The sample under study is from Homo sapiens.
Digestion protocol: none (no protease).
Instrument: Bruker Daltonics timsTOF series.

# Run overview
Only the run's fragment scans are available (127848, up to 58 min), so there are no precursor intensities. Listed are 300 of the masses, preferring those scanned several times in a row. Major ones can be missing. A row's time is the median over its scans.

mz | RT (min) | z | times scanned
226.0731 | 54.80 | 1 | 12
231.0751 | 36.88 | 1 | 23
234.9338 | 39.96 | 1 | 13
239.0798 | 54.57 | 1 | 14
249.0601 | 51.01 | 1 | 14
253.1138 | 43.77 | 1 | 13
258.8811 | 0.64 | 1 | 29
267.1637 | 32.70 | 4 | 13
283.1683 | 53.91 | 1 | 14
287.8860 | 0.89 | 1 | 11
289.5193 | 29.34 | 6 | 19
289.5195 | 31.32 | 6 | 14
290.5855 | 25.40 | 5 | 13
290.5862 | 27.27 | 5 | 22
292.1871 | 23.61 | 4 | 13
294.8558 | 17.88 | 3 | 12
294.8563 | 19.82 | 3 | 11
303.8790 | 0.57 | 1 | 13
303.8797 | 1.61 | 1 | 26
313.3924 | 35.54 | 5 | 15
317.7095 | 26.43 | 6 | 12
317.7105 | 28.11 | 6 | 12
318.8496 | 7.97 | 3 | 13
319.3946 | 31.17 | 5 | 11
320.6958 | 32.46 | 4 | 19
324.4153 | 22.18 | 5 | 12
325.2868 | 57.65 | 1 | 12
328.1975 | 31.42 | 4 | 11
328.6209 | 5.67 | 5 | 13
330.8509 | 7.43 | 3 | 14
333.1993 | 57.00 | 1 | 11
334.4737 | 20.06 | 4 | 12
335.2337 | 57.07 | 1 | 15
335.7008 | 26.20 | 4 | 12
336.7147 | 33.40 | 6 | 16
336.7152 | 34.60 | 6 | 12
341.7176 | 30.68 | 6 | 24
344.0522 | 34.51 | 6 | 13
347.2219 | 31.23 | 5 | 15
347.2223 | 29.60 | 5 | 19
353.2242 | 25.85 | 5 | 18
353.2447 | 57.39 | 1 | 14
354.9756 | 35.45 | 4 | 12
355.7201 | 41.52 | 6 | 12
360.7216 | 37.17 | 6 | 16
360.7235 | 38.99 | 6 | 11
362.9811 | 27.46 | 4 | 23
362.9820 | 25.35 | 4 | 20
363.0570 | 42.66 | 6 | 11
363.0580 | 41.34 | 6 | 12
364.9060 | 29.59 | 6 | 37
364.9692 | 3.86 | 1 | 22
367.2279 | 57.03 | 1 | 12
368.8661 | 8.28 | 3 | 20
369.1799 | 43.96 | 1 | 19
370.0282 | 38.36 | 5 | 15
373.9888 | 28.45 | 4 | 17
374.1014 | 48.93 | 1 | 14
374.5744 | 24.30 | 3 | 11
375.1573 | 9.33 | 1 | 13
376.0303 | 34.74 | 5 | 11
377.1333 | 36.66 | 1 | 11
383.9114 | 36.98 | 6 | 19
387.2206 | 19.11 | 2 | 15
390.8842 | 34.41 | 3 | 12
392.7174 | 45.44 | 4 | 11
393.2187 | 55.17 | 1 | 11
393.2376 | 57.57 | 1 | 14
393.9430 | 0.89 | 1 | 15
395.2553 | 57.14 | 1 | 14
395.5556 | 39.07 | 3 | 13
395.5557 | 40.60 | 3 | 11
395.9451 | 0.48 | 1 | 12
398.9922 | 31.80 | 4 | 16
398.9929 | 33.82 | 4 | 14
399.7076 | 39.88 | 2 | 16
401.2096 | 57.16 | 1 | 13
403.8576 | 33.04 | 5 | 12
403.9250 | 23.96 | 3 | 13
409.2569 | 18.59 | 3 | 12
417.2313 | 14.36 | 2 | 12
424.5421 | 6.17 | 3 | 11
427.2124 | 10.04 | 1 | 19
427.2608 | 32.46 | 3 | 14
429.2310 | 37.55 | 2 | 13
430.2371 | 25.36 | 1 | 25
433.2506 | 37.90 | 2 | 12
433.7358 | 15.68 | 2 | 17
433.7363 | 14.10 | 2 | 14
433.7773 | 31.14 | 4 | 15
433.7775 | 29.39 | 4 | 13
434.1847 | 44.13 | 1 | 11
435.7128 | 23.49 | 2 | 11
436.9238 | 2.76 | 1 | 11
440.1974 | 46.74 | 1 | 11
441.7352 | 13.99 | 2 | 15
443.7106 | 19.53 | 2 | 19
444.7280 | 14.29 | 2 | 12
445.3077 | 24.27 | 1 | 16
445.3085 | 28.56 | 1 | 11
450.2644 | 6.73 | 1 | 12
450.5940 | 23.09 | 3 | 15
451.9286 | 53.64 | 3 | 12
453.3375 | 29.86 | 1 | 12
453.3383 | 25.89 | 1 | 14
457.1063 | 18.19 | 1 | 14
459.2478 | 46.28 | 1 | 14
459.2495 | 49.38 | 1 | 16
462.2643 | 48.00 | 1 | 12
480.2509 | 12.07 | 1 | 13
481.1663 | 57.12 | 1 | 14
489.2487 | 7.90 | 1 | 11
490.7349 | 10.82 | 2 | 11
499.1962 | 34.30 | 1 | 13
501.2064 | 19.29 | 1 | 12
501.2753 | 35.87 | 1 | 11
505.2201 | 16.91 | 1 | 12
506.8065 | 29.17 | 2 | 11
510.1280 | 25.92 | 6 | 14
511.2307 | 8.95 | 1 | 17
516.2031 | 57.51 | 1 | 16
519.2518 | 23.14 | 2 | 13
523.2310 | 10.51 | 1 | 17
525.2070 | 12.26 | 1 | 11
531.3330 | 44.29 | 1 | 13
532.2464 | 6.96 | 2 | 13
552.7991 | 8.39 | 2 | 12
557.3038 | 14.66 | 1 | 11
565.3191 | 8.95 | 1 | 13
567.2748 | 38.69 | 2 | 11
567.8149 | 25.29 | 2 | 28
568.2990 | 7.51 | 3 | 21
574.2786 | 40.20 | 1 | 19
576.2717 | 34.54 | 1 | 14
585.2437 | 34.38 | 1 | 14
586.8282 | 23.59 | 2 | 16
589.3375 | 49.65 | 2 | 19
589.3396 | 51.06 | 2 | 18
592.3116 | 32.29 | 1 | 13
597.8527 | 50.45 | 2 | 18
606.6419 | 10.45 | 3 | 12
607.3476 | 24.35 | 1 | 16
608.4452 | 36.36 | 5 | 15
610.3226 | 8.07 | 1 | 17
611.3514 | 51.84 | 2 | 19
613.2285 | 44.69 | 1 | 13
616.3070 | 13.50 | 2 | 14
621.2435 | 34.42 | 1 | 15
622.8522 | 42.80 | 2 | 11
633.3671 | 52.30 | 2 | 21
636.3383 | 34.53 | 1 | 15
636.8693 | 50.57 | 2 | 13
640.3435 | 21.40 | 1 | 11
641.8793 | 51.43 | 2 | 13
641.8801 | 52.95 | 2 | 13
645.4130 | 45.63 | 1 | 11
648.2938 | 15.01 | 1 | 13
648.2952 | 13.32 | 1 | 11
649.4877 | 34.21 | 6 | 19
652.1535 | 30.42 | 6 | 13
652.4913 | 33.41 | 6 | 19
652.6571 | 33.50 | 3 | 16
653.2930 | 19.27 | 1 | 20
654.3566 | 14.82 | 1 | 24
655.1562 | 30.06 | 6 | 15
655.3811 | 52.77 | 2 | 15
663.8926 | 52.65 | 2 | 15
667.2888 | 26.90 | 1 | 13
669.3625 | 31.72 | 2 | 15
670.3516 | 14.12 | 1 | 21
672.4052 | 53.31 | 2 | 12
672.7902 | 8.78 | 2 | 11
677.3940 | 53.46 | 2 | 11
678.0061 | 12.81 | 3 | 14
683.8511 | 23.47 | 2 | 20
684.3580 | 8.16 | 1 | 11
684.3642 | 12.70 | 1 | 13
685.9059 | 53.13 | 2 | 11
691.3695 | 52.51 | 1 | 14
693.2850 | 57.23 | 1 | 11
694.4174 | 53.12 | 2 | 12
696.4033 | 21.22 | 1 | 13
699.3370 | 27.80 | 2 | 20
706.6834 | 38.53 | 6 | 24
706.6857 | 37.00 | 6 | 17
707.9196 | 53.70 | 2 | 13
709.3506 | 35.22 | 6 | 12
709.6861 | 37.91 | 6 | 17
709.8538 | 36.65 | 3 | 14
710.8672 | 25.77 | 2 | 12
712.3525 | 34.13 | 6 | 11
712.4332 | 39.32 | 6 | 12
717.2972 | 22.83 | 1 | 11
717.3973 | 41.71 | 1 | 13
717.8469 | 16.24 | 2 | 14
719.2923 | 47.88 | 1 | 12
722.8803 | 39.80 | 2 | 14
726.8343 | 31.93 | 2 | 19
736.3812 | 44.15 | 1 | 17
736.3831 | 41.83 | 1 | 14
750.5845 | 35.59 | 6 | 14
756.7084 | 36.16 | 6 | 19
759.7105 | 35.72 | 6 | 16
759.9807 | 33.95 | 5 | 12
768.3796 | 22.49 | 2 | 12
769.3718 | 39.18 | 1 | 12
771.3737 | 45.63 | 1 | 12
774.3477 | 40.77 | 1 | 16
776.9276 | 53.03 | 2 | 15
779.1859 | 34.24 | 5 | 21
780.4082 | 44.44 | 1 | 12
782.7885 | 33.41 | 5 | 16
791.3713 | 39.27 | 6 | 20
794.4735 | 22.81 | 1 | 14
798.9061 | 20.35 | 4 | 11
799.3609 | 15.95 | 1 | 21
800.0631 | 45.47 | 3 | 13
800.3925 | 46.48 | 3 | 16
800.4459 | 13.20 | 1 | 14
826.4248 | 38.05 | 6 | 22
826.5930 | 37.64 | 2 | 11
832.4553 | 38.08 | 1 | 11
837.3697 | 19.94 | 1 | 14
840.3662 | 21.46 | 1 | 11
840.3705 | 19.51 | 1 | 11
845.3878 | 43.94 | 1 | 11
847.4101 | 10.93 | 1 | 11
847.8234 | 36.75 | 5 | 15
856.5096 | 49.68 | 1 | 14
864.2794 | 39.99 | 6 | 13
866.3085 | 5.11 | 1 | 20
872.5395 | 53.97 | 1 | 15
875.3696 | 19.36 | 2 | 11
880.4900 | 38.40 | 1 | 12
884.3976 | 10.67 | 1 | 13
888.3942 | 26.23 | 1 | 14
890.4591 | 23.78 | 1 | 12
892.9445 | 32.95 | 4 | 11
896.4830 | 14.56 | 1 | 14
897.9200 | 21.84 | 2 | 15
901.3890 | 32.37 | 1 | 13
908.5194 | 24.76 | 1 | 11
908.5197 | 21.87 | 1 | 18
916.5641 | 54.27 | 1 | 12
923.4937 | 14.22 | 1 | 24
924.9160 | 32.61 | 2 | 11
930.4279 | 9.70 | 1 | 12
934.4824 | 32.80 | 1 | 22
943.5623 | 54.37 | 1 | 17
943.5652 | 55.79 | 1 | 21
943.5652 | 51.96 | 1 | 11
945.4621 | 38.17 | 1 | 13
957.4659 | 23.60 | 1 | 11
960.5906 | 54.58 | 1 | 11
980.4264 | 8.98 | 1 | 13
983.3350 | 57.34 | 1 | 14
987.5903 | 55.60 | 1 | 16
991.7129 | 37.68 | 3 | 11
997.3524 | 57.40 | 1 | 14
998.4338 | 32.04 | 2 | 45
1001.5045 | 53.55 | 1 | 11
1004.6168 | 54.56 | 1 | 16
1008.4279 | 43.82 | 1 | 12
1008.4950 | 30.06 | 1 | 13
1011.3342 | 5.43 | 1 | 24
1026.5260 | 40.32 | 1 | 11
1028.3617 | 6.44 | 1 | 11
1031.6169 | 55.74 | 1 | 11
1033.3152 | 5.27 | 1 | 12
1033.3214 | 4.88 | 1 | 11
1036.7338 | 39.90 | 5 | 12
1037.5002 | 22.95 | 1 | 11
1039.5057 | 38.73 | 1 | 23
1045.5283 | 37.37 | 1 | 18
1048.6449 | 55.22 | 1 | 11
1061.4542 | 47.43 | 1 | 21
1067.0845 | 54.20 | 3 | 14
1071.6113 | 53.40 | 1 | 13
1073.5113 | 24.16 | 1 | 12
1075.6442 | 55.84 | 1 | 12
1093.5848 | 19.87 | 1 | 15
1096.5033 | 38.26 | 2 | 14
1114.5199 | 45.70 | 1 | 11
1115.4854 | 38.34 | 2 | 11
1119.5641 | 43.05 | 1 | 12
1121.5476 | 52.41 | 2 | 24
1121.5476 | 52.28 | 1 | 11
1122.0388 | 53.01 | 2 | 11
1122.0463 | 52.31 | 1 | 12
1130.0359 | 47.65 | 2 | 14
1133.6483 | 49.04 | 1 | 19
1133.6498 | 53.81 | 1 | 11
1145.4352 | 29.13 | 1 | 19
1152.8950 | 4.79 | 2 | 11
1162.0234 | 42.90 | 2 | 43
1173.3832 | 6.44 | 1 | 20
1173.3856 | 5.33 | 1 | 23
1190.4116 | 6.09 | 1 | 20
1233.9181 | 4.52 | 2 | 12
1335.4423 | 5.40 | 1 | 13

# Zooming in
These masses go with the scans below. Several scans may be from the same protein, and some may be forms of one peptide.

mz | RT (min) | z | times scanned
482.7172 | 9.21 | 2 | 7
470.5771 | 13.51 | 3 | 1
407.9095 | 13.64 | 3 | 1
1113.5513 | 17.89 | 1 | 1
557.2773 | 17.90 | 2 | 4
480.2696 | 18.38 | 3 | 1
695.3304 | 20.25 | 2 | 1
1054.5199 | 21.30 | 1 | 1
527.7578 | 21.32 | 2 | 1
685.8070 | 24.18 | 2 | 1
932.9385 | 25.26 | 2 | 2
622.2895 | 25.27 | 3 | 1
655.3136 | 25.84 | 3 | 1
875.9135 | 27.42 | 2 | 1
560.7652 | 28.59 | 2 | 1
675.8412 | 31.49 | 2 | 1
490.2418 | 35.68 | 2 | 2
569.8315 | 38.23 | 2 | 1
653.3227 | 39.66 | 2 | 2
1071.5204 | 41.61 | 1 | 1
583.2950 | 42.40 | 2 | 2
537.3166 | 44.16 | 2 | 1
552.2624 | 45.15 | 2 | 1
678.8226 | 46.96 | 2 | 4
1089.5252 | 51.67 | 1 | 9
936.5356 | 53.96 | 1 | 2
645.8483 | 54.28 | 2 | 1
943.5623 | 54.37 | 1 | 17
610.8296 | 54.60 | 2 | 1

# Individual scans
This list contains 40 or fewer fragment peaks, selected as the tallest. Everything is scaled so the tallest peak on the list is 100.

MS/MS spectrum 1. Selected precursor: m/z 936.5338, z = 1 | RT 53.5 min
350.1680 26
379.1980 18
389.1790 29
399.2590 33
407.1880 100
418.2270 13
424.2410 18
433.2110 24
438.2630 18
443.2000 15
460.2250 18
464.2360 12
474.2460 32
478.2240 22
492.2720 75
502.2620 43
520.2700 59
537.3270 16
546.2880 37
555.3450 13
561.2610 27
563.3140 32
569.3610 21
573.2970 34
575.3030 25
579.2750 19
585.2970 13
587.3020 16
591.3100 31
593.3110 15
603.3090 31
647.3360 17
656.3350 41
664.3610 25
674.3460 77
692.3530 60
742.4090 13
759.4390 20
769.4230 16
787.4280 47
Best match: SYVGIATLI
Probability: 0.99
Alternatives: none close
Source protein: E3 ubiquitin-protein ligase HUWE1 (HUWE1, Q7Z6Z7)
Peak assignments:
mz,ion
350.1680,b3
379.1980,a4
389.1790,b4-18
399.2590,y4-18
407.1880,b4
492.2720,a5
502.2620,b5-18
520.2700,b5
563.3140,a6
569.3610,y6-18
573.2970,b6-18
591.3100,b6
664.3610,a7
674.3460,b7-18
692.3530,b7
787.4280,b8-18

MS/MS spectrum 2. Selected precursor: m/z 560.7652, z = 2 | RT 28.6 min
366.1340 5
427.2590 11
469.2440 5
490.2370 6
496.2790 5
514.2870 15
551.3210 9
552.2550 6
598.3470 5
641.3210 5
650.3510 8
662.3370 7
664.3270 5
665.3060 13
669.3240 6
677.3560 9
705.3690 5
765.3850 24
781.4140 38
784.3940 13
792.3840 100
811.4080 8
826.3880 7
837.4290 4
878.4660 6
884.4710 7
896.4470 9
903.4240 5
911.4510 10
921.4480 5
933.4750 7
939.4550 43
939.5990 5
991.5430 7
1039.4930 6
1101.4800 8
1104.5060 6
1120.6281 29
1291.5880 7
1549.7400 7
Best match: GAKGLSYDFY
Probability: 0.95
Alternatives: none close
Source protein: Adenosine deaminase 2 (ADA2, Q9NZK5)
Peak assignments:
mz,ion
427.2590,b5
496.2790,b6-18
514.2870,b6
552.2550,precursor-17^2
677.3560,b7
792.3840,b8
911.4510,a9
921.4480,b9-18
939.4550,b9

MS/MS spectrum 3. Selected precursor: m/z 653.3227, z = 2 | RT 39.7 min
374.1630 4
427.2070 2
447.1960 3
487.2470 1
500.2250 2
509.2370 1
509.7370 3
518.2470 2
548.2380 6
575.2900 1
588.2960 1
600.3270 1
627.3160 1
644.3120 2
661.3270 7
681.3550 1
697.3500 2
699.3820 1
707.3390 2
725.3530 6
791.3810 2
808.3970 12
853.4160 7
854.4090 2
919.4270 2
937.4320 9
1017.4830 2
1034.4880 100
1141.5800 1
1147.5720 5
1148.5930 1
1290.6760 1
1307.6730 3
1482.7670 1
Best match: SALPEFLTHQY
Probability: 0.99
Alternatives: none close
Source protein: Solute carrier organic anion transporter family member 3A1 (SLCO3A1, Q9UIG8)
Peak assignments:
mz,ion
374.1630,int PEF
447.1960,y3
487.2470,int LPEF
509.2370,y8-17^2
548.2380,y4
588.2960,int PEFLT
627.3160,b6-18
644.3120,precursor-18^2
661.3270,y5
725.3530,int PEFLTH
808.3970,y6
919.4270,y7-18
937.4320,y7
1034.4880,y8
1147.5720,y9
1148.5930,y9 M+1

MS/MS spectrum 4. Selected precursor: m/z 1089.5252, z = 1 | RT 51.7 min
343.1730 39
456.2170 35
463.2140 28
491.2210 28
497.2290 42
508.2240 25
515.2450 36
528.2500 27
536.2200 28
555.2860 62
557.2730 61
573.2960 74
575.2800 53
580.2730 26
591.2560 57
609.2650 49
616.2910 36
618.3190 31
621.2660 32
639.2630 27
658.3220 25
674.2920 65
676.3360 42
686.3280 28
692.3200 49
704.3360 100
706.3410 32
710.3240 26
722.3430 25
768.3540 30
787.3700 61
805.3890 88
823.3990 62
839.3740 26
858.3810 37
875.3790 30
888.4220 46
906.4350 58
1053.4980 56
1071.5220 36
Best match: TIAGMTFTTF
Probability: 0.99
Alternatives: none close
Source protein: Small COPII coat GTPase SAR1A (SAR1A, Q9NR31) (or a close relative)
Peak assignments:
mz,ion
456.2170,b5-18
497.2290,y4-18
515.2450,y4
557.2730,b6-18
575.2800,b6
616.2910,y5
704.3360,b7-18
722.3430,b7
805.3890,b8-18
823.3990,b8
875.3790,y8
906.4350,b9-18
1071.5220,precursor-18

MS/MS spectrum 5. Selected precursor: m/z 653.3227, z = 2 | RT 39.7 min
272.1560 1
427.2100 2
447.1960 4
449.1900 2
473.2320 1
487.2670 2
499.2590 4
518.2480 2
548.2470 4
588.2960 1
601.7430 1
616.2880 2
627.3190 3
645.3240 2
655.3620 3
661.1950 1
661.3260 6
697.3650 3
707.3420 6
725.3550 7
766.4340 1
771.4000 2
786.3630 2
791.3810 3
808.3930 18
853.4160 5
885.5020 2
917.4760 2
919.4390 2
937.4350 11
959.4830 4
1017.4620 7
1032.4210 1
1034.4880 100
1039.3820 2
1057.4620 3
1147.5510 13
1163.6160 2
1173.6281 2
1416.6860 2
The same precursor as scan 3 and at about the same time. Recurring here: that scan's y3, y4, y5, y6, y7 and y8.
Best match: SALPEFLTHQY
Probability: 0.99
Alternatives: none close
Source protein: Solute carrier organic anion transporter family member 3A1 (SLCO3A1, Q9UIG8)
Peak assignments:
mz,ion
272.1560,b3
447.1960,y3
499.2590,int FLTH
548.2470,y4
588.2960,int PEFLT
645.3240,b6
661.3260,y5
725.3550,int PEFLTH
808.3930,y6
937.4350,y7
1017.4620,y8-17
1034.4880,y8

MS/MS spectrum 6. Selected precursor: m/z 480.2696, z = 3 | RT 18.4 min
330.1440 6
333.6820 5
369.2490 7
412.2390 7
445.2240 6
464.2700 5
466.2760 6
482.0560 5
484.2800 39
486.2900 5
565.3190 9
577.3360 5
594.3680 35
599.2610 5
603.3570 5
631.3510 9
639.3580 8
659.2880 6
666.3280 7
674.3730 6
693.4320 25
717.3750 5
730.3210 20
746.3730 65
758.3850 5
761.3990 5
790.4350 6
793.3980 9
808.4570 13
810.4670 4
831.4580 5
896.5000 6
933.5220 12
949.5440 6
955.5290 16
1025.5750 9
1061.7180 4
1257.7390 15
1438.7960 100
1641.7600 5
Best match: RVLDFDVKRKY
Probability: 0.99
Alternatives: none close
Source protein: E3 ubiquitin-protein ligase HUWE1 (HUWE1, Q7Z6Z7)
Peak assignments:
mz,ion
369.2490,b3
466.2760,y3
484.2800,b4
565.3190,b9^2
577.3360,y4-17
594.3680,y4
603.3570,a5
631.3510,b5
693.4320,y5
746.3730,b6
790.4350,y6-18
808.4570,y6
955.5290,y7
1257.7390,b10
1438.7960,precursor

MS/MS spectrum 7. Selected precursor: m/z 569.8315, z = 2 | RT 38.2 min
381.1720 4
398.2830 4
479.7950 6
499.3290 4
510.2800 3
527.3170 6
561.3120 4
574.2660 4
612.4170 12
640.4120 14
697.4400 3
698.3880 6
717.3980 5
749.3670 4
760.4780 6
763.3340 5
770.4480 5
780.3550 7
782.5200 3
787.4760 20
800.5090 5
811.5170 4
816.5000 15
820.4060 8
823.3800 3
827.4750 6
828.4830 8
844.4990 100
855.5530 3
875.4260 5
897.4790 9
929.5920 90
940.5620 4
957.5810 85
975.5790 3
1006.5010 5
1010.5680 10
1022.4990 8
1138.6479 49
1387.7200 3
Best match: KLREIFGLY
Probability: 0.99
Alternatives: none close
Source protein: Small COPII coat GTPase SAR1A (SAR1A, Q9NR31)
Peak assignments:
mz,ion
398.2830,b3
499.3290,a4
527.3170,b4
561.3120,precursor-17^2
612.4170,a5
640.4120,b5
770.4480,b6-17
787.4760,b6
816.5000,a7
827.4750,b7-17
844.4990,b7
897.4790,y7
929.5920,a8
940.5620,b8-17
957.5810,b8
1010.5680,y8
1138.6479,precursor

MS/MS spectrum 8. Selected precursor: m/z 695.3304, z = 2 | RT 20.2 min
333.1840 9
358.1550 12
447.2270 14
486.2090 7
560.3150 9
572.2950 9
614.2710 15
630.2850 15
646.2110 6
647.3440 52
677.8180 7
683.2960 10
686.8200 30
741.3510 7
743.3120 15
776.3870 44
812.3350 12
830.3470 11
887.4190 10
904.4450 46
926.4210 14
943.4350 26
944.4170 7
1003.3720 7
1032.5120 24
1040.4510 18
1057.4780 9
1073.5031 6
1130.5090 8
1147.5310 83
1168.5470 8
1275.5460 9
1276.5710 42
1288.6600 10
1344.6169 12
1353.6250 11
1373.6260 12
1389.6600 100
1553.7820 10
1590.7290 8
Best match: IEDQQESLNKW
Probability: 0.99
Alternatives: none close
Source protein: Lupus La protein (SSB, P05455)
Peak assignments:
mz,ion
333.1840,y2
358.1550,b3
447.2270,y3
486.2090,b4
560.3150,y4
614.2710,b5
630.2850,y10-17^2
647.3440,y5
686.8200,precursor-17^2
743.3120,b6
776.3870,y6
812.3350,b7-18
830.3470,b7
887.4190,y7-17
904.4450,y7
926.4210,b8-17
943.4350,b8
1032.5120,y8
1040.4510,b9-17
1057.4780,b9
1130.5090,y9-17
1147.5310,y9
1168.5470,b10-17
1276.5710,y10
1389.6600,precursor

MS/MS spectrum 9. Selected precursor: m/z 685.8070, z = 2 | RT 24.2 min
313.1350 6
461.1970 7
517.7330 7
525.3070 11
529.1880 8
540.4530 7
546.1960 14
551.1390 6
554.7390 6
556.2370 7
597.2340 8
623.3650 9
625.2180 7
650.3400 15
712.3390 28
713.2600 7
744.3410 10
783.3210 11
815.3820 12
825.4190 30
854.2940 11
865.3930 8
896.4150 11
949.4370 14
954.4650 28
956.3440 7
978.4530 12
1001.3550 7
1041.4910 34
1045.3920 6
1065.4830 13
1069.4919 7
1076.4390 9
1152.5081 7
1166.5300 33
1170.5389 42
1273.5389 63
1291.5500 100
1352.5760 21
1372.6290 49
Best match: AEESEIRYSTW
Probability: 0.99
Alternatives: none close
Source protein: Glycerol kinase 3 (GK3, Q14409) (or a close relative)
Peak assignments:
mz,ion
546.1960,b5
556.2370,y4
712.3390,y5
815.3820,b7
825.4190,y6
954.4650,y7
978.4530,b8
1041.4910,y8
1065.4830,b9
1166.5300,b10
1170.5389,y9

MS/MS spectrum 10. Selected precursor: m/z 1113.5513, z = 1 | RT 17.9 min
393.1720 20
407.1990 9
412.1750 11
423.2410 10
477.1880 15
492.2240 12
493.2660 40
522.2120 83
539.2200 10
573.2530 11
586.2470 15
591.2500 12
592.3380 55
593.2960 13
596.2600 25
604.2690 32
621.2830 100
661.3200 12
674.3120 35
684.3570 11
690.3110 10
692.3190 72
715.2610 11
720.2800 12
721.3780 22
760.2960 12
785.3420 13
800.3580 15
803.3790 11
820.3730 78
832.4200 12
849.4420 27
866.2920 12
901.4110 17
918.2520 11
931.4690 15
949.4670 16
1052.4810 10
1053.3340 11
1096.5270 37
Best match: TYQEVAQKF
Probability: 0.99
Alternatives: none close
Source protein: Adenosine deaminase 2 (ADA2, Q9NZK5)
Peak assignments:
mz,ion
393.1720,b3
493.2660,y4
522.2120,b4
592.3380,y5
621.2830,b5
674.3120,b6-18
692.3190,b6
721.3780,y6
820.3730,b7
832.4200,y7-17
849.4420,y7
1096.5270,precursor-17

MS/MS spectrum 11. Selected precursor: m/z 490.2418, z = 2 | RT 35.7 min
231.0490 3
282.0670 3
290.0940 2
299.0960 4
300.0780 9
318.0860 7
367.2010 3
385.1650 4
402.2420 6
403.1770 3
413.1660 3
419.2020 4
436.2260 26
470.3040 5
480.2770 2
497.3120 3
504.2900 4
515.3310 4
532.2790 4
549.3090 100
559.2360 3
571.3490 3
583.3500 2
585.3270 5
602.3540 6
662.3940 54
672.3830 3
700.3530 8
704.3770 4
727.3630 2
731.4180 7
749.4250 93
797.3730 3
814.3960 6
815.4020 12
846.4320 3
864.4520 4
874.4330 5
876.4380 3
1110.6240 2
Best match: DDSLLRNF
Probability: 0.99
Alternatives: none close
Source protein: Adenosine deaminase 2 (ADA2, Q9NZK5)
Peak assignments:
mz,ion
290.0940,a3
300.0780,b3-18
318.0860,b3
413.1660,b4-18
419.2020,y3-17
436.2260,y3
470.3040,int SLLR
497.3120,int LLRN
532.2790,y4-17
549.3090,y4
662.3940,y5
700.3530,b6
731.4180,y6-18
749.4250,y6
797.3730,b7-17
814.3960,b7
846.4320,y7-18
864.4520,y7

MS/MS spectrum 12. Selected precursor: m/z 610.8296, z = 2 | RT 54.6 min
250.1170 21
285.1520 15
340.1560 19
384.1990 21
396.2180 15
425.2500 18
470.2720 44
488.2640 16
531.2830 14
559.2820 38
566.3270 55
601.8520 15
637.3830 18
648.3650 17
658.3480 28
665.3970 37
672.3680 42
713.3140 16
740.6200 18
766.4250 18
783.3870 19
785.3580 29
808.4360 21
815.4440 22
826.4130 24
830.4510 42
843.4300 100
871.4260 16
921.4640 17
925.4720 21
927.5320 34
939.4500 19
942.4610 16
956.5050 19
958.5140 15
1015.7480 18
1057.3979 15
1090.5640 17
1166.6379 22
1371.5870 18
Best match: NYLPAINGIVF
Probability: 0.99
Alternatives: none close
Source protein: Small COPII coat GTPase SAR1A (SAR1A, Q9NR31) (or a close relative)
Peak assignments:
mz,ion
250.1170,a2
285.1520,int ING
396.2180,int PAIN
531.2830,a5
559.2820,b5
566.3270,int PAINGI
672.3680,b6
815.4440,a8
826.4130,b8-17
830.4510,y8
843.4300,b8
956.5050,b9

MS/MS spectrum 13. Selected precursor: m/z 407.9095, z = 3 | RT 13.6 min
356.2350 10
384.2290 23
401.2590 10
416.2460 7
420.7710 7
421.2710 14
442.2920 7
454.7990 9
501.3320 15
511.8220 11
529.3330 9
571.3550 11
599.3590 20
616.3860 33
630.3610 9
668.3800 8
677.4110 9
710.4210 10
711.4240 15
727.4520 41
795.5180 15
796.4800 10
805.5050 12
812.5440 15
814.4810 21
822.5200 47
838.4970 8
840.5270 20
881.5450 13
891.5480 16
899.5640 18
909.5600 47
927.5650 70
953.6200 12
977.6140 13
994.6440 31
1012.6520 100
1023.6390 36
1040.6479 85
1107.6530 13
Best match: RVQKSKLSLY
Probability: 0.99
Alternatives: none close
Source protein: Proline-serine-threonine phosphatase-interacting protein 1 (PSTPIP1, O43586)
Peak assignments:
mz,ion
356.2350,a3
384.2290,b3
416.2460,int SKLS
420.7710,b7^2
442.2920,int KLSL
511.8220,b9-18^2
571.3550,a5
599.3590,b5
727.4520,b6
812.5440,a7
822.5200,b7-18
838.4970,y7
840.5270,b7
899.5640,a8
909.5600,b8-18
927.5650,b8
1012.6520,a9
1040.6479,b9

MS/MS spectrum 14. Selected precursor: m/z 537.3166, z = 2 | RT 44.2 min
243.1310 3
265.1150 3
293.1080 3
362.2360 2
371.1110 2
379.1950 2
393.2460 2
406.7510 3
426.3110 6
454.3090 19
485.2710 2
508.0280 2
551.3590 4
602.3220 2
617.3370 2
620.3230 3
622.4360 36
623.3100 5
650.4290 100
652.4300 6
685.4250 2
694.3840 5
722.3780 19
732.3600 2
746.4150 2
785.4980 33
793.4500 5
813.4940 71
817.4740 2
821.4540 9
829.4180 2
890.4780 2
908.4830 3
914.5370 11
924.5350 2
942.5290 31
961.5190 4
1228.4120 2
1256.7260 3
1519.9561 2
Best match: ARLLPVYEL
Probability: 0.99
Alternatives: none close
Source protein: Adenosine deaminase 2 (ADA2, Q9NZK5)
Peak assignments:
mz,ion
243.1310,y2-18
265.1150,int YE-28
293.1080,int YE
426.3110,a4
454.3090,b4
551.3590,b5
620.3230,y5
622.4360,a6
650.4290,b6
785.4980,a7
813.4940,b7
914.5370,a8
942.5290,b8
Probable co-eluting peptide: KYSPFVVSF [z=2] - b3 379.1950, b5 623.3100, b6 722.3780, b7 821.4540, b8 908.4830

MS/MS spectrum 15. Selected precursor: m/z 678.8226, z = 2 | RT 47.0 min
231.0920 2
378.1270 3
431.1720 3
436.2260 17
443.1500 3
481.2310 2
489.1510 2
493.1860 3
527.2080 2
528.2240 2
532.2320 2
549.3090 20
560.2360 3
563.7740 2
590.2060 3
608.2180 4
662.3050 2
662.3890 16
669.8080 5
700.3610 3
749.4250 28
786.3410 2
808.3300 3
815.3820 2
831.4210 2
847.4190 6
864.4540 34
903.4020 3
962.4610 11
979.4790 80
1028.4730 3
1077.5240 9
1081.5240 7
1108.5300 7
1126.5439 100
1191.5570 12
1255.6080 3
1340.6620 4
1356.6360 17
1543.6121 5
Compared with scan 11, the neutral mass is about 377.16 Da heavier. Recurring here: scan 11's y3, y4, y5, y6 and y7. Shifted by that mass: that scan's b6 to 1077.5240 (b9 here), b7 to 1191.5570 (b10 here).
Best match: TEFDDSLLRNF
Probability: 0.99
Alternatives: none close
Source protein: Adenosine deaminase 2 (ADA2, Q9NZK5)
Peak assignments:
mz,ion
231.0920,b2
378.1270,int FDD
431.1720,int DDSL
436.2260,y3
481.2310,y8-18^2
493.1860,b4
549.3090,y4
563.7740,y9^2
590.2060,b5-18
608.2180,b5
662.3890,y5
669.8080,precursor-18^2
749.4250,y6
808.3300,b7
847.4190,y7-17
864.4540,y7
903.4020,b8-18
962.4610,y8-17
979.4790,y8
1077.5240,b9
1108.5300,y9-18
1126.5439,y9
1191.5570,b10
1255.6080,y10
1356.6360,precursor

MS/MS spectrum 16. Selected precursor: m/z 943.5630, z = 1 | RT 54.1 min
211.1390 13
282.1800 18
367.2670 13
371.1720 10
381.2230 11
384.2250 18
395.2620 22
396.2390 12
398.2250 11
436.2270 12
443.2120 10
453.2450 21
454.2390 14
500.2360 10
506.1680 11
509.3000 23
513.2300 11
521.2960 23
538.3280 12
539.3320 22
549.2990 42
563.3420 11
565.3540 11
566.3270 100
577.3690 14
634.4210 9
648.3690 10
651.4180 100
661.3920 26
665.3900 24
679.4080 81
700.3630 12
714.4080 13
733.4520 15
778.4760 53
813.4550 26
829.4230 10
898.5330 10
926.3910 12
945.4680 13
Best match: LPAINGIVF
Probability: 0.99
Alternatives: none close
Source protein: Small COPII coat GTPase SAR1A (SAR1A, Q9NR31) (or a close relative)
Peak assignments:
mz,ion
211.1390,b2
282.1800,b3
367.2670,a4
384.2250,int NGIV
395.2620,b4
453.2450,int PAING
509.3000,b5
538.3280,a6
549.2990,y5
566.3270,b6
651.4180,a7
661.3920,b7-18
679.4080,b7
778.4760,b8
813.4550,y8-17

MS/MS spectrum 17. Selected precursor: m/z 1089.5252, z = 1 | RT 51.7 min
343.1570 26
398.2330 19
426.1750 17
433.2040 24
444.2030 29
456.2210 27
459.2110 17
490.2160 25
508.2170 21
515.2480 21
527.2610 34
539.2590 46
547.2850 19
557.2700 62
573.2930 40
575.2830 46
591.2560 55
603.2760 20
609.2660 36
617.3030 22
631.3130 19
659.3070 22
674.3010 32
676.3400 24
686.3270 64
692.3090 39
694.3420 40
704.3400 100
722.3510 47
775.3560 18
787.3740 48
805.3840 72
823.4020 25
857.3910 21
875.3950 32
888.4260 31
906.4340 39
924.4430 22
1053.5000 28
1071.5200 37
The same precursor as scan 4 and at about the same time. Recurring here: scan 4's b6, b7, b8, y4 and y8.
Best match: TIAGMTFTTF
Probability: 0.99
Alternatives: none close
Source protein: Small COPII coat GTPase SAR1A (SAR1A, Q9NR31) (or a close relative)
Peak assignments:
mz,ion
456.2210,b5-18
515.2480,y4
547.2850,a6
557.2700,b6-18
575.2830,b6
704.3400,b7-18
722.3510,b7
805.3840,b8-18
823.4020,b8
857.3910,y8-18
875.3950,y8
906.4340,b9-18
924.4430,b9
1071.5200,precursor-18

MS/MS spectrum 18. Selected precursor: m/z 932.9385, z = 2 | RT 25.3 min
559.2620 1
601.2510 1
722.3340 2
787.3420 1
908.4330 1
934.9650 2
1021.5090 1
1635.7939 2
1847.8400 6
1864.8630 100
Best match: NDEKNWGLSVYADKPE
Probability: 0.90
Alternatives: none close
Source protein: Alpha-1-acid glycoprotein 1 (ORM1, P02763)
Peak assignments:
mz,ion
559.2620,y5
601.2510,b5
722.3340,y6
787.3420,b6
908.4330,y8
1021.5090,y9
1635.7939,y14
1864.8630,precursor

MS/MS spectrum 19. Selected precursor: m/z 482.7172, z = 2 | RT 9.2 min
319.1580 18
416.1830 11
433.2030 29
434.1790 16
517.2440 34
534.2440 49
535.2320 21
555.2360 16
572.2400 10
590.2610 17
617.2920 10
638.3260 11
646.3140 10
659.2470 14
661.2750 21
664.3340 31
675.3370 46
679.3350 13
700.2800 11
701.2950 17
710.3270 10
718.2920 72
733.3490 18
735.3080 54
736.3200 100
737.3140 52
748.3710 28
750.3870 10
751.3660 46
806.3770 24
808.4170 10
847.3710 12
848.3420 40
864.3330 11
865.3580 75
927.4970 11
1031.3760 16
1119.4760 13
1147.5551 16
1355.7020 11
Best match: VEVDMSGDL
Probability: 0.75
Alternatives: none close
Source protein: Lipopolysaccharide-binding protein (LBP, P18428), if the peptide is right
Peak assignments:
mz,ion
661.2750,b6
700.2800,b7-18
718.2920,b7
736.3200,y7
737.3140,y7 M+1
847.3710,y8-18
865.3580,y8

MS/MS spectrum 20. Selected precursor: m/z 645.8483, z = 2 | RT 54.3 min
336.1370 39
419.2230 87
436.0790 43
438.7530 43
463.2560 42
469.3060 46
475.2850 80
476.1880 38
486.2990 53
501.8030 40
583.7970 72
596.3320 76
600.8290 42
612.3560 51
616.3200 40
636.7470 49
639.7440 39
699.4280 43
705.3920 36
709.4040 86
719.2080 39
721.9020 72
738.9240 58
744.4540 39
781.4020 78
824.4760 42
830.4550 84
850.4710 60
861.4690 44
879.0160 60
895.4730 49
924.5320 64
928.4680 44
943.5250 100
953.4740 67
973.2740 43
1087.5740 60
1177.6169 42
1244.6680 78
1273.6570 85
Best match: no confident match

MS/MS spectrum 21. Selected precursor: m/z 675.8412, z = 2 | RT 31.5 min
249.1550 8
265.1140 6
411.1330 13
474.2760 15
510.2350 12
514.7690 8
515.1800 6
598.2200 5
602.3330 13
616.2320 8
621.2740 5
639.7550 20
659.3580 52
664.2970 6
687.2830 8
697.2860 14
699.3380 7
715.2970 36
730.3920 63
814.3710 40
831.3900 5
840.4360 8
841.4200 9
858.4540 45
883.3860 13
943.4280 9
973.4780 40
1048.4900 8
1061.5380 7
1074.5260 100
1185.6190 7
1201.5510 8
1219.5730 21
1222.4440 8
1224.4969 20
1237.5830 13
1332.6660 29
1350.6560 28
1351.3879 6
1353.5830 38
Best match: IYTDQAGQWRI
Probability: 0.99
Alternatives: none close
Source protein: MYG1 exonuclease (MYG1, Q9HB07)
Peak assignments:
mz,ion
249.1550,a2
265.1140,int YT
474.2760,y3
602.3330,y4
621.2740,b5
659.3580,y5
730.3920,y6
841.4200,y7-17
858.4540,y7
973.4780,y8
1074.5260,y9
1201.5510,b10-18
1219.5730,b10
1237.5830,y10
1350.6560,precursor

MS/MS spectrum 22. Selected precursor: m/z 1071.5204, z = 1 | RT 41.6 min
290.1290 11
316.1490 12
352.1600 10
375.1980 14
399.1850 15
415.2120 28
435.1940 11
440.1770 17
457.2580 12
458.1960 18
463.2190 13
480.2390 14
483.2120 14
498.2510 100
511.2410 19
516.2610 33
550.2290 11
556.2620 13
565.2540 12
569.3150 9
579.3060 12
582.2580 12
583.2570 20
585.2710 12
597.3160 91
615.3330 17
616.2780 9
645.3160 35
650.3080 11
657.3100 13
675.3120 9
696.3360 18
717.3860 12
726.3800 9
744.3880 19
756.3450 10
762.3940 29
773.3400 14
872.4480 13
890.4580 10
Best match: SEVVTVFQY
Probability: 0.99
Alternatives: none close
Source protein: Rho family-interacting cell polarization regulator 2 (RIPOR2, Q9Y4F9)
Peak assignments:
mz,ion
316.1490,b3
375.1980,int VFQ
415.2120,b4
498.2510,b5-18
516.2610,b5
556.2620,y4
597.3160,b6-18
615.3330,b6
657.3100,y5
744.3880,b7-18
762.3940,b7
872.4480,b8-18
890.4580,b8

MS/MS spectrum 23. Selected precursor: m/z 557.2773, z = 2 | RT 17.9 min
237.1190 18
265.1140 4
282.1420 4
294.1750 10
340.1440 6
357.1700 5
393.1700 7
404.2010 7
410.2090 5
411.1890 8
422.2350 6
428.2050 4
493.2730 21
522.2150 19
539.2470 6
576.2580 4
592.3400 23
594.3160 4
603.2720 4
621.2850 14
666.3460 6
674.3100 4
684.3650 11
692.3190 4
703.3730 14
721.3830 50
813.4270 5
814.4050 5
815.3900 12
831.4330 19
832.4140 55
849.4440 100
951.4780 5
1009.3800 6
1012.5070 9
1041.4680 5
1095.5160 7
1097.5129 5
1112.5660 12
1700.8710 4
The same neutral mass as scan 10, in a different charge state and at about the same time. The peaks in common include scan 10's b3, b4, b5, b6, y4, y5, y6 and y7.
Best match: TYQEVAQKF
Probability: 0.99
Alternatives: none close
Source protein: Adenosine deaminase 2 (ADA2, Q9NZK5)
Peak assignments:
mz,ion
237.1190,a2
265.1140,b2
294.1750,y2
357.1700,int QEV
393.1700,b3
422.2350,y3
428.2050,int QEVA
493.2730,y4
522.2150,b4
592.3400,y5
603.2720,b5-18
621.2850,b5
674.3100,b6-18
692.3190,b6
703.3730,y6-18
721.3830,y6
831.4330,y7-18
832.4140,y7-17
849.4440,y7
1012.5070,y8

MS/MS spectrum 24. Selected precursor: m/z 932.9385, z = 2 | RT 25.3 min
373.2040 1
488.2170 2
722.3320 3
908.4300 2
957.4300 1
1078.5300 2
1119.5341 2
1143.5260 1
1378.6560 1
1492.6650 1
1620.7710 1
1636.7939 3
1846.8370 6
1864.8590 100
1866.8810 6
Best match: NDEKNWGLSVYADKPE
Probability: 0.90
Alternatives: none close
Source protein: Alpha-1-acid glycoprotein 1 (ORM1, P02763)
Peak assignments:
mz,ion
373.2040,y3
722.3320,y6
908.4300,y8
957.4300,b8
1078.5300,y10
1143.5260,b10
1378.6560,y12
1492.6650,b13
1620.7710,b14
1864.8590,precursor

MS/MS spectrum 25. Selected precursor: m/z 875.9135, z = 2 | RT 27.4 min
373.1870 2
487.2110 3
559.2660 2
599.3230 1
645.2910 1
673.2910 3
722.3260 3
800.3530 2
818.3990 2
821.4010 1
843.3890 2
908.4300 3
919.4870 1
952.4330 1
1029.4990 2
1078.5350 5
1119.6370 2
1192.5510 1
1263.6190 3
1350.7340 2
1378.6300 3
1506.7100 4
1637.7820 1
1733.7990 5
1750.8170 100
Against scan 18, the neutral mass is about 114.05 Da lighter. Recurring here: scan 18's y5, y6 and y8. Shifted by that mass: that scan's b5 to 487.2110 (b4 here), b6 to 673.2910 (b5 here).
Best match: DEKNWGLSVYADKPE
Probability: 0.99
Alternatives: none close
Source protein: Alpha-1-acid glycoprotein 1 (ORM1, P02763)
Peak assignments:
mz,ion
487.2110,b4
559.2660,y5
645.2910,a5
673.2910,b5
722.3260,y6
818.3990,y14^2
821.4010,y7
843.3890,b7
908.4300,y8
1029.4990,b9
1078.5350,y10
1192.5510,b10
1263.6190,b11
1378.6300,b12
1506.7100,b13
1750.8170,precursor

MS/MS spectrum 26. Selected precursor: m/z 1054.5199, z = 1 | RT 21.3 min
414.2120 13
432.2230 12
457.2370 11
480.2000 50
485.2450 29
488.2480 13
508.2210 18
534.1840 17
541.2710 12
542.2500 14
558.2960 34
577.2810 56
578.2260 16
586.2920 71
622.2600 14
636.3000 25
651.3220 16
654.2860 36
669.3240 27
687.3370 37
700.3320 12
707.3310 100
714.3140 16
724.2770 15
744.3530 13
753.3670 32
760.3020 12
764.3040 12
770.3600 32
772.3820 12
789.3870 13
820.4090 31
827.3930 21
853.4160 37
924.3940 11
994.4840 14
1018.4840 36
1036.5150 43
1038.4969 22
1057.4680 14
Best match: AYLHTTTTF
Probability: 0.99
Alternatives: none close
Source protein: ATP-binding cassette sub-family C member 3 (ABCC3, O15438)
Peak assignments:
mz,ion
414.2120,int YLH
485.2450,b4
558.2960,a5
586.2920,b5
669.3240,b6-18
687.3370,b6
707.3310,y6
820.4090,y7

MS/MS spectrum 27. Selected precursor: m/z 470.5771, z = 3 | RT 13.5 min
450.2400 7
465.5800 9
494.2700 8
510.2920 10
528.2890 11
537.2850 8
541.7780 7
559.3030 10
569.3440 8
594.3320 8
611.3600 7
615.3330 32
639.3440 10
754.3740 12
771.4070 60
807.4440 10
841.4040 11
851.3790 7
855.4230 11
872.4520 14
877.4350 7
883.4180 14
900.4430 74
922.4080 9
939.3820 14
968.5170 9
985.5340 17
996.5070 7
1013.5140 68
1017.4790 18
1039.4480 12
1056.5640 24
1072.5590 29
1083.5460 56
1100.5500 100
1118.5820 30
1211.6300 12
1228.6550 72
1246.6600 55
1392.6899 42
Best match: RLRTEDELSKY
Probability: 0.98
Alternatives: none close
Source protein: Coiled-coil domain-containing protein 186 (CCDC186, Q7Z3E2)
Peak assignments:
mz,ion
510.2920,y4
541.7780,b9-18^2
639.3440,y5
754.3740,y6
771.4070,b6
872.4520,a7
883.4180,y7
900.4430,b7
985.5340,a8
996.5070,b8-17
1013.5140,b8
1072.5590,a9
1083.5460,b9-17
1100.5500,b9
1211.6300,b10-17
1228.6550,b10

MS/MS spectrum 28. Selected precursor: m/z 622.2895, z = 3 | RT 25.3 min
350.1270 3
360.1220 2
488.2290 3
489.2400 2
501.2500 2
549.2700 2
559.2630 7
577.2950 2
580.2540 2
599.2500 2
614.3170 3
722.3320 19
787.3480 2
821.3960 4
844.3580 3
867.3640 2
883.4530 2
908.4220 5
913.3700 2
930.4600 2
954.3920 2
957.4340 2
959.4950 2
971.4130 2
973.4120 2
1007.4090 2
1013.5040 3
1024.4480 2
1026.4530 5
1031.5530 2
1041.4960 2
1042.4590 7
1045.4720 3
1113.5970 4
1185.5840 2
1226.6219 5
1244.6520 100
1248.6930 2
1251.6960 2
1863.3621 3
The same neutral mass as scan 18, in a different charge state and at about the same time. Shared peaks include scan 18's b6, y5, y6 and y8.
Best match: NDEKNWGLSVYADKPE
Probability: 0.90
Alternatives: none close
Source protein: Alpha-1-acid glycoprotein 1 (ORM1, P02763)
Peak assignments:
mz,ion
350.1270,int YAD
488.2290,y4
559.2630,y5
722.3320,y6
787.3480,b6
821.3960,y7
844.3580,b7
908.4220,y8
957.4340,b8
1026.4530,b9-18

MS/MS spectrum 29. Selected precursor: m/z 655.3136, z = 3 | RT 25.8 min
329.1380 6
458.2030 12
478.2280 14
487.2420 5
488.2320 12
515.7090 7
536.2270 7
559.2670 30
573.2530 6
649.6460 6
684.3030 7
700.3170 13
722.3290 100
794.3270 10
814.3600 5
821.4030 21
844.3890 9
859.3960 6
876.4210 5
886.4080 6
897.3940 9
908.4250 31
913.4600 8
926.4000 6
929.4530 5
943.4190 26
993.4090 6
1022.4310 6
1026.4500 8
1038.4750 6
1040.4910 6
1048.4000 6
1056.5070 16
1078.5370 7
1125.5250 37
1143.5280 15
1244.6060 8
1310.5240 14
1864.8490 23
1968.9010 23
Compared with scan 18, this peptide measures about 99.06 Da heavier. The peaks in common include that scan's y5, y6 and y8. Moved by the same mass: scan 18's b5 to 700.3170 (b6 here), b6 to 886.4080 (b7 here).
Best match: VNDEKNWGLSVYADKPE
Probability: 0.99
Alternatives: none close
Source protein: Alpha-1-acid glycoprotein 1 (ORM1, P02763)
Peak assignments:
mz,ion
329.1380,b3
478.2280,int YADK
488.2320,y4
559.2670,y5
649.6460,precursor-17^3
700.3170,b6
722.3290,y6
821.4030,y7
886.4080,b7
908.4250,y8
926.4000,b8-17
943.4190,b8
1038.4750,b9-18
1056.5070,b9
1078.5370,y10
1125.5250,b10-18
1143.5280,b10
1864.8490,y16

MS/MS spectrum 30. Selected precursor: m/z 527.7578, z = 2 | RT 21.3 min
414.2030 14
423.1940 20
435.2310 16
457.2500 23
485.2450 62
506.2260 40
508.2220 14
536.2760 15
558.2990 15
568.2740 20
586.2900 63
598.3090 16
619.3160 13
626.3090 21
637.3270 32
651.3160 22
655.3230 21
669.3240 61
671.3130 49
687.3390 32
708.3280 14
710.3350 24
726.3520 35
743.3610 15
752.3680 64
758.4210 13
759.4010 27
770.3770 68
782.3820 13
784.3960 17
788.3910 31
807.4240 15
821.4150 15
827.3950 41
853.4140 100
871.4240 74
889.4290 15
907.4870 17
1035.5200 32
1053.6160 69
Same neutral mass as scan 26, in a different charge state and at about the same time. Recurring here: that scan's b4, b5 and b6.
Best match: AYLHTTTTF
Probability: 0.99
Alternatives: none close
Source protein: ATP-binding cassette sub-family C member 3 (ABCC3, O15438)
Peak assignments:
mz,ion
414.2030,int YLH
457.2500,a4
485.2450,b4
558.2990,a5
568.2740,b5-18
586.2900,b5
669.3240,b6-18
687.3390,b6
770.3770,b7-18
788.3910,b7
871.4240,b8-18
889.4290,b8

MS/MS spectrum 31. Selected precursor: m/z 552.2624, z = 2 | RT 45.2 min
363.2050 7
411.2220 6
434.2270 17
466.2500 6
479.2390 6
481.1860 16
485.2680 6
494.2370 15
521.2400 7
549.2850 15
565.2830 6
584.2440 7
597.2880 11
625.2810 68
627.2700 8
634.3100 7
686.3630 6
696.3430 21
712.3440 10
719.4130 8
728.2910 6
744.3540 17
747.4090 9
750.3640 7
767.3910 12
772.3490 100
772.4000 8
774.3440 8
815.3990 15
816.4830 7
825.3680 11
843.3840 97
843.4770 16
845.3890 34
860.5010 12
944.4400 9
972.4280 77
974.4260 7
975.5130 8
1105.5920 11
Best match: KYAMMFAEL
Probability: 0.90
Alternatives: none close
Source protein: E3 ubiquitin-protein ligase HUWE1 (HUWE1, Q7Z6Z7)
Peak assignments:
mz,ion
363.2050,b3
466.2500,a4
481.1860,int AMMF
494.2370,b4
597.2880,a5
625.2810,b5
744.3540,a6
772.3490,b6
815.3990,a7
825.3680,b7-18
843.3840,b7
944.4400,a8
972.4280,b8

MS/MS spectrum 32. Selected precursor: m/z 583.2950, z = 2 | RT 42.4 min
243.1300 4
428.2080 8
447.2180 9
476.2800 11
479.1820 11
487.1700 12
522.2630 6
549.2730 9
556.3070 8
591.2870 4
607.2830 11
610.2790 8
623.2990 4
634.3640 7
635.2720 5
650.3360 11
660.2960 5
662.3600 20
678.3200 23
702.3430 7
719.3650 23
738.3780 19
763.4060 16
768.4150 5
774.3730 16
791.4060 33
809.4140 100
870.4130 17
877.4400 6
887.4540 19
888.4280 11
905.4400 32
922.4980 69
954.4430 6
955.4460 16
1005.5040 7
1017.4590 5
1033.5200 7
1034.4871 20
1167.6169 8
Best match: DQIAKYWEL
Probability: 0.99
Alternatives: none close
Source protein: Lysine-specific demethylase 5B (KDM5B, Q9UGL1)
Peak assignments:
mz,ion
243.1300,y2-18
428.2080,b4
447.2180,y3
476.2800,int IAKY
479.1820,int YWE
549.2730,int AKYW
556.3070,b5
607.2830,int KYWE
610.2790,y4
702.3430,b6-17
719.3650,b6
738.3780,y5
791.4060,y6-18
809.4140,y6
877.4400,a7
887.4540,b7-18
888.4280,b7-17
905.4400,b7
922.4980,y7
1017.4590,b8-17
1033.5200,y8-17
1034.4871,b8

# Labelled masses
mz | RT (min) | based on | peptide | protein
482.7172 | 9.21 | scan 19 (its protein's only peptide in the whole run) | VEVDMSGDL (uncertain) | LBP, if the peptide is right (rests on one peptide)
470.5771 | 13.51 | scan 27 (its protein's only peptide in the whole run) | RLRTEDELSKY | CCDC186 (rests on one peptide)
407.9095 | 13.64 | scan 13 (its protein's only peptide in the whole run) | RVQKSKLSLY | PSTPIP1 (rests on one peptide)
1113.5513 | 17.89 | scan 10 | TYQEVAQKF | ADA2
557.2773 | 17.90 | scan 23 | TYQEVAQKF | ADA2
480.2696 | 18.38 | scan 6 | RVLDFDVKRKY | HUWE1
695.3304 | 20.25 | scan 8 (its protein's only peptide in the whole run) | IEDQQESLNKW | SSB (rests on one peptide)
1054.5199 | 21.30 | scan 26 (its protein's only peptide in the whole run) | AYLHTTTTF | ABCC3 (rests on one peptide)
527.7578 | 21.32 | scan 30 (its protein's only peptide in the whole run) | AYLHTTTTF | ABCC3 (rests on one peptide)
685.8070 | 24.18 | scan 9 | AEESEIRYSTW | GK3 (or a close relative)
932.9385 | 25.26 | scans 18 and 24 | NDEKNWGLSVYADKPE | ORM1
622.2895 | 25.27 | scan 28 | NDEKNWGLSVYADKPE | ORM1
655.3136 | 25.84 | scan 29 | VNDEKNWGLSVYADKPE | ORM1
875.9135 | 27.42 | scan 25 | DEKNWGLSVYADKPE | ORM1
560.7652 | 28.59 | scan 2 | GAKGLSYDFY | ADA2
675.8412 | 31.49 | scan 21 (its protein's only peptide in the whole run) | IYTDQAGQWRI | MYG1 (rests on one peptide)
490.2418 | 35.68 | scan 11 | DDSLLRNF | ADA2
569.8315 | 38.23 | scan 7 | KLREIFGLY | SAR1A
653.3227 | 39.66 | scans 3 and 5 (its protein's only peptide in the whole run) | SALPEFLTHQY | SLCO3A1 (rests on one peptide)
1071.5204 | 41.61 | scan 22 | SEVVTVFQY | RIPOR2
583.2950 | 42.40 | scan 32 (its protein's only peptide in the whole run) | DQIAKYWEL | KDM5B (rests on one peptide)
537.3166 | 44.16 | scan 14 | ARLLPVYEL | ADA2
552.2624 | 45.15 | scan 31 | KYAMMFAEL | HUWE1
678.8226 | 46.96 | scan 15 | TEFDDSLLRNF | ADA2
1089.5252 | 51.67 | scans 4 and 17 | TIAGMTFTTF | SAR1A (or a close relative)
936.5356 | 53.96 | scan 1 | SYVGIATLI | HUWE1
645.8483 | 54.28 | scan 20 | no label | -
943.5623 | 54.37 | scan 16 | LPAINGIVF | SAR1A (or a close relative)
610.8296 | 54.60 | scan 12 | NYLPAINGIVF | SAR1A (or a close relative)

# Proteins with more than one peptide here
- Scans 1, 6 and 31: 3 peptides of E3 ubiquitin-protein ligase HUWE1 (HUWE1, Q7Z6Z7). These scans cover residues 1790-1798, 2081-2089 and 3990-4000 of its 4374 residues.
- Scans 2, 10, 11, 14, 15 and 23: 5 peptides of Adenosine deaminase 2 (ADA2, Q9NZK5). These scans cover residues 176-186, 247-255, 268-276 and 447-456 of its 511 residues.
- Scans 4, 7, 12, 16 and 17: 4 peptides of Small COPII coat GTPase SAR1A (SAR1A, Q9NR31). These scans cover residues 65-74, 88-98 and 146-154 of its 198 residues. 3 of the peptides could also come from a close relative.
- Scans 18, 24, 25, 28 and 29: 3 peptides of Alpha-1-acid glycoprotein 1 (ORM1, P02763). These scans cover residues 134-150 of its 201 residues.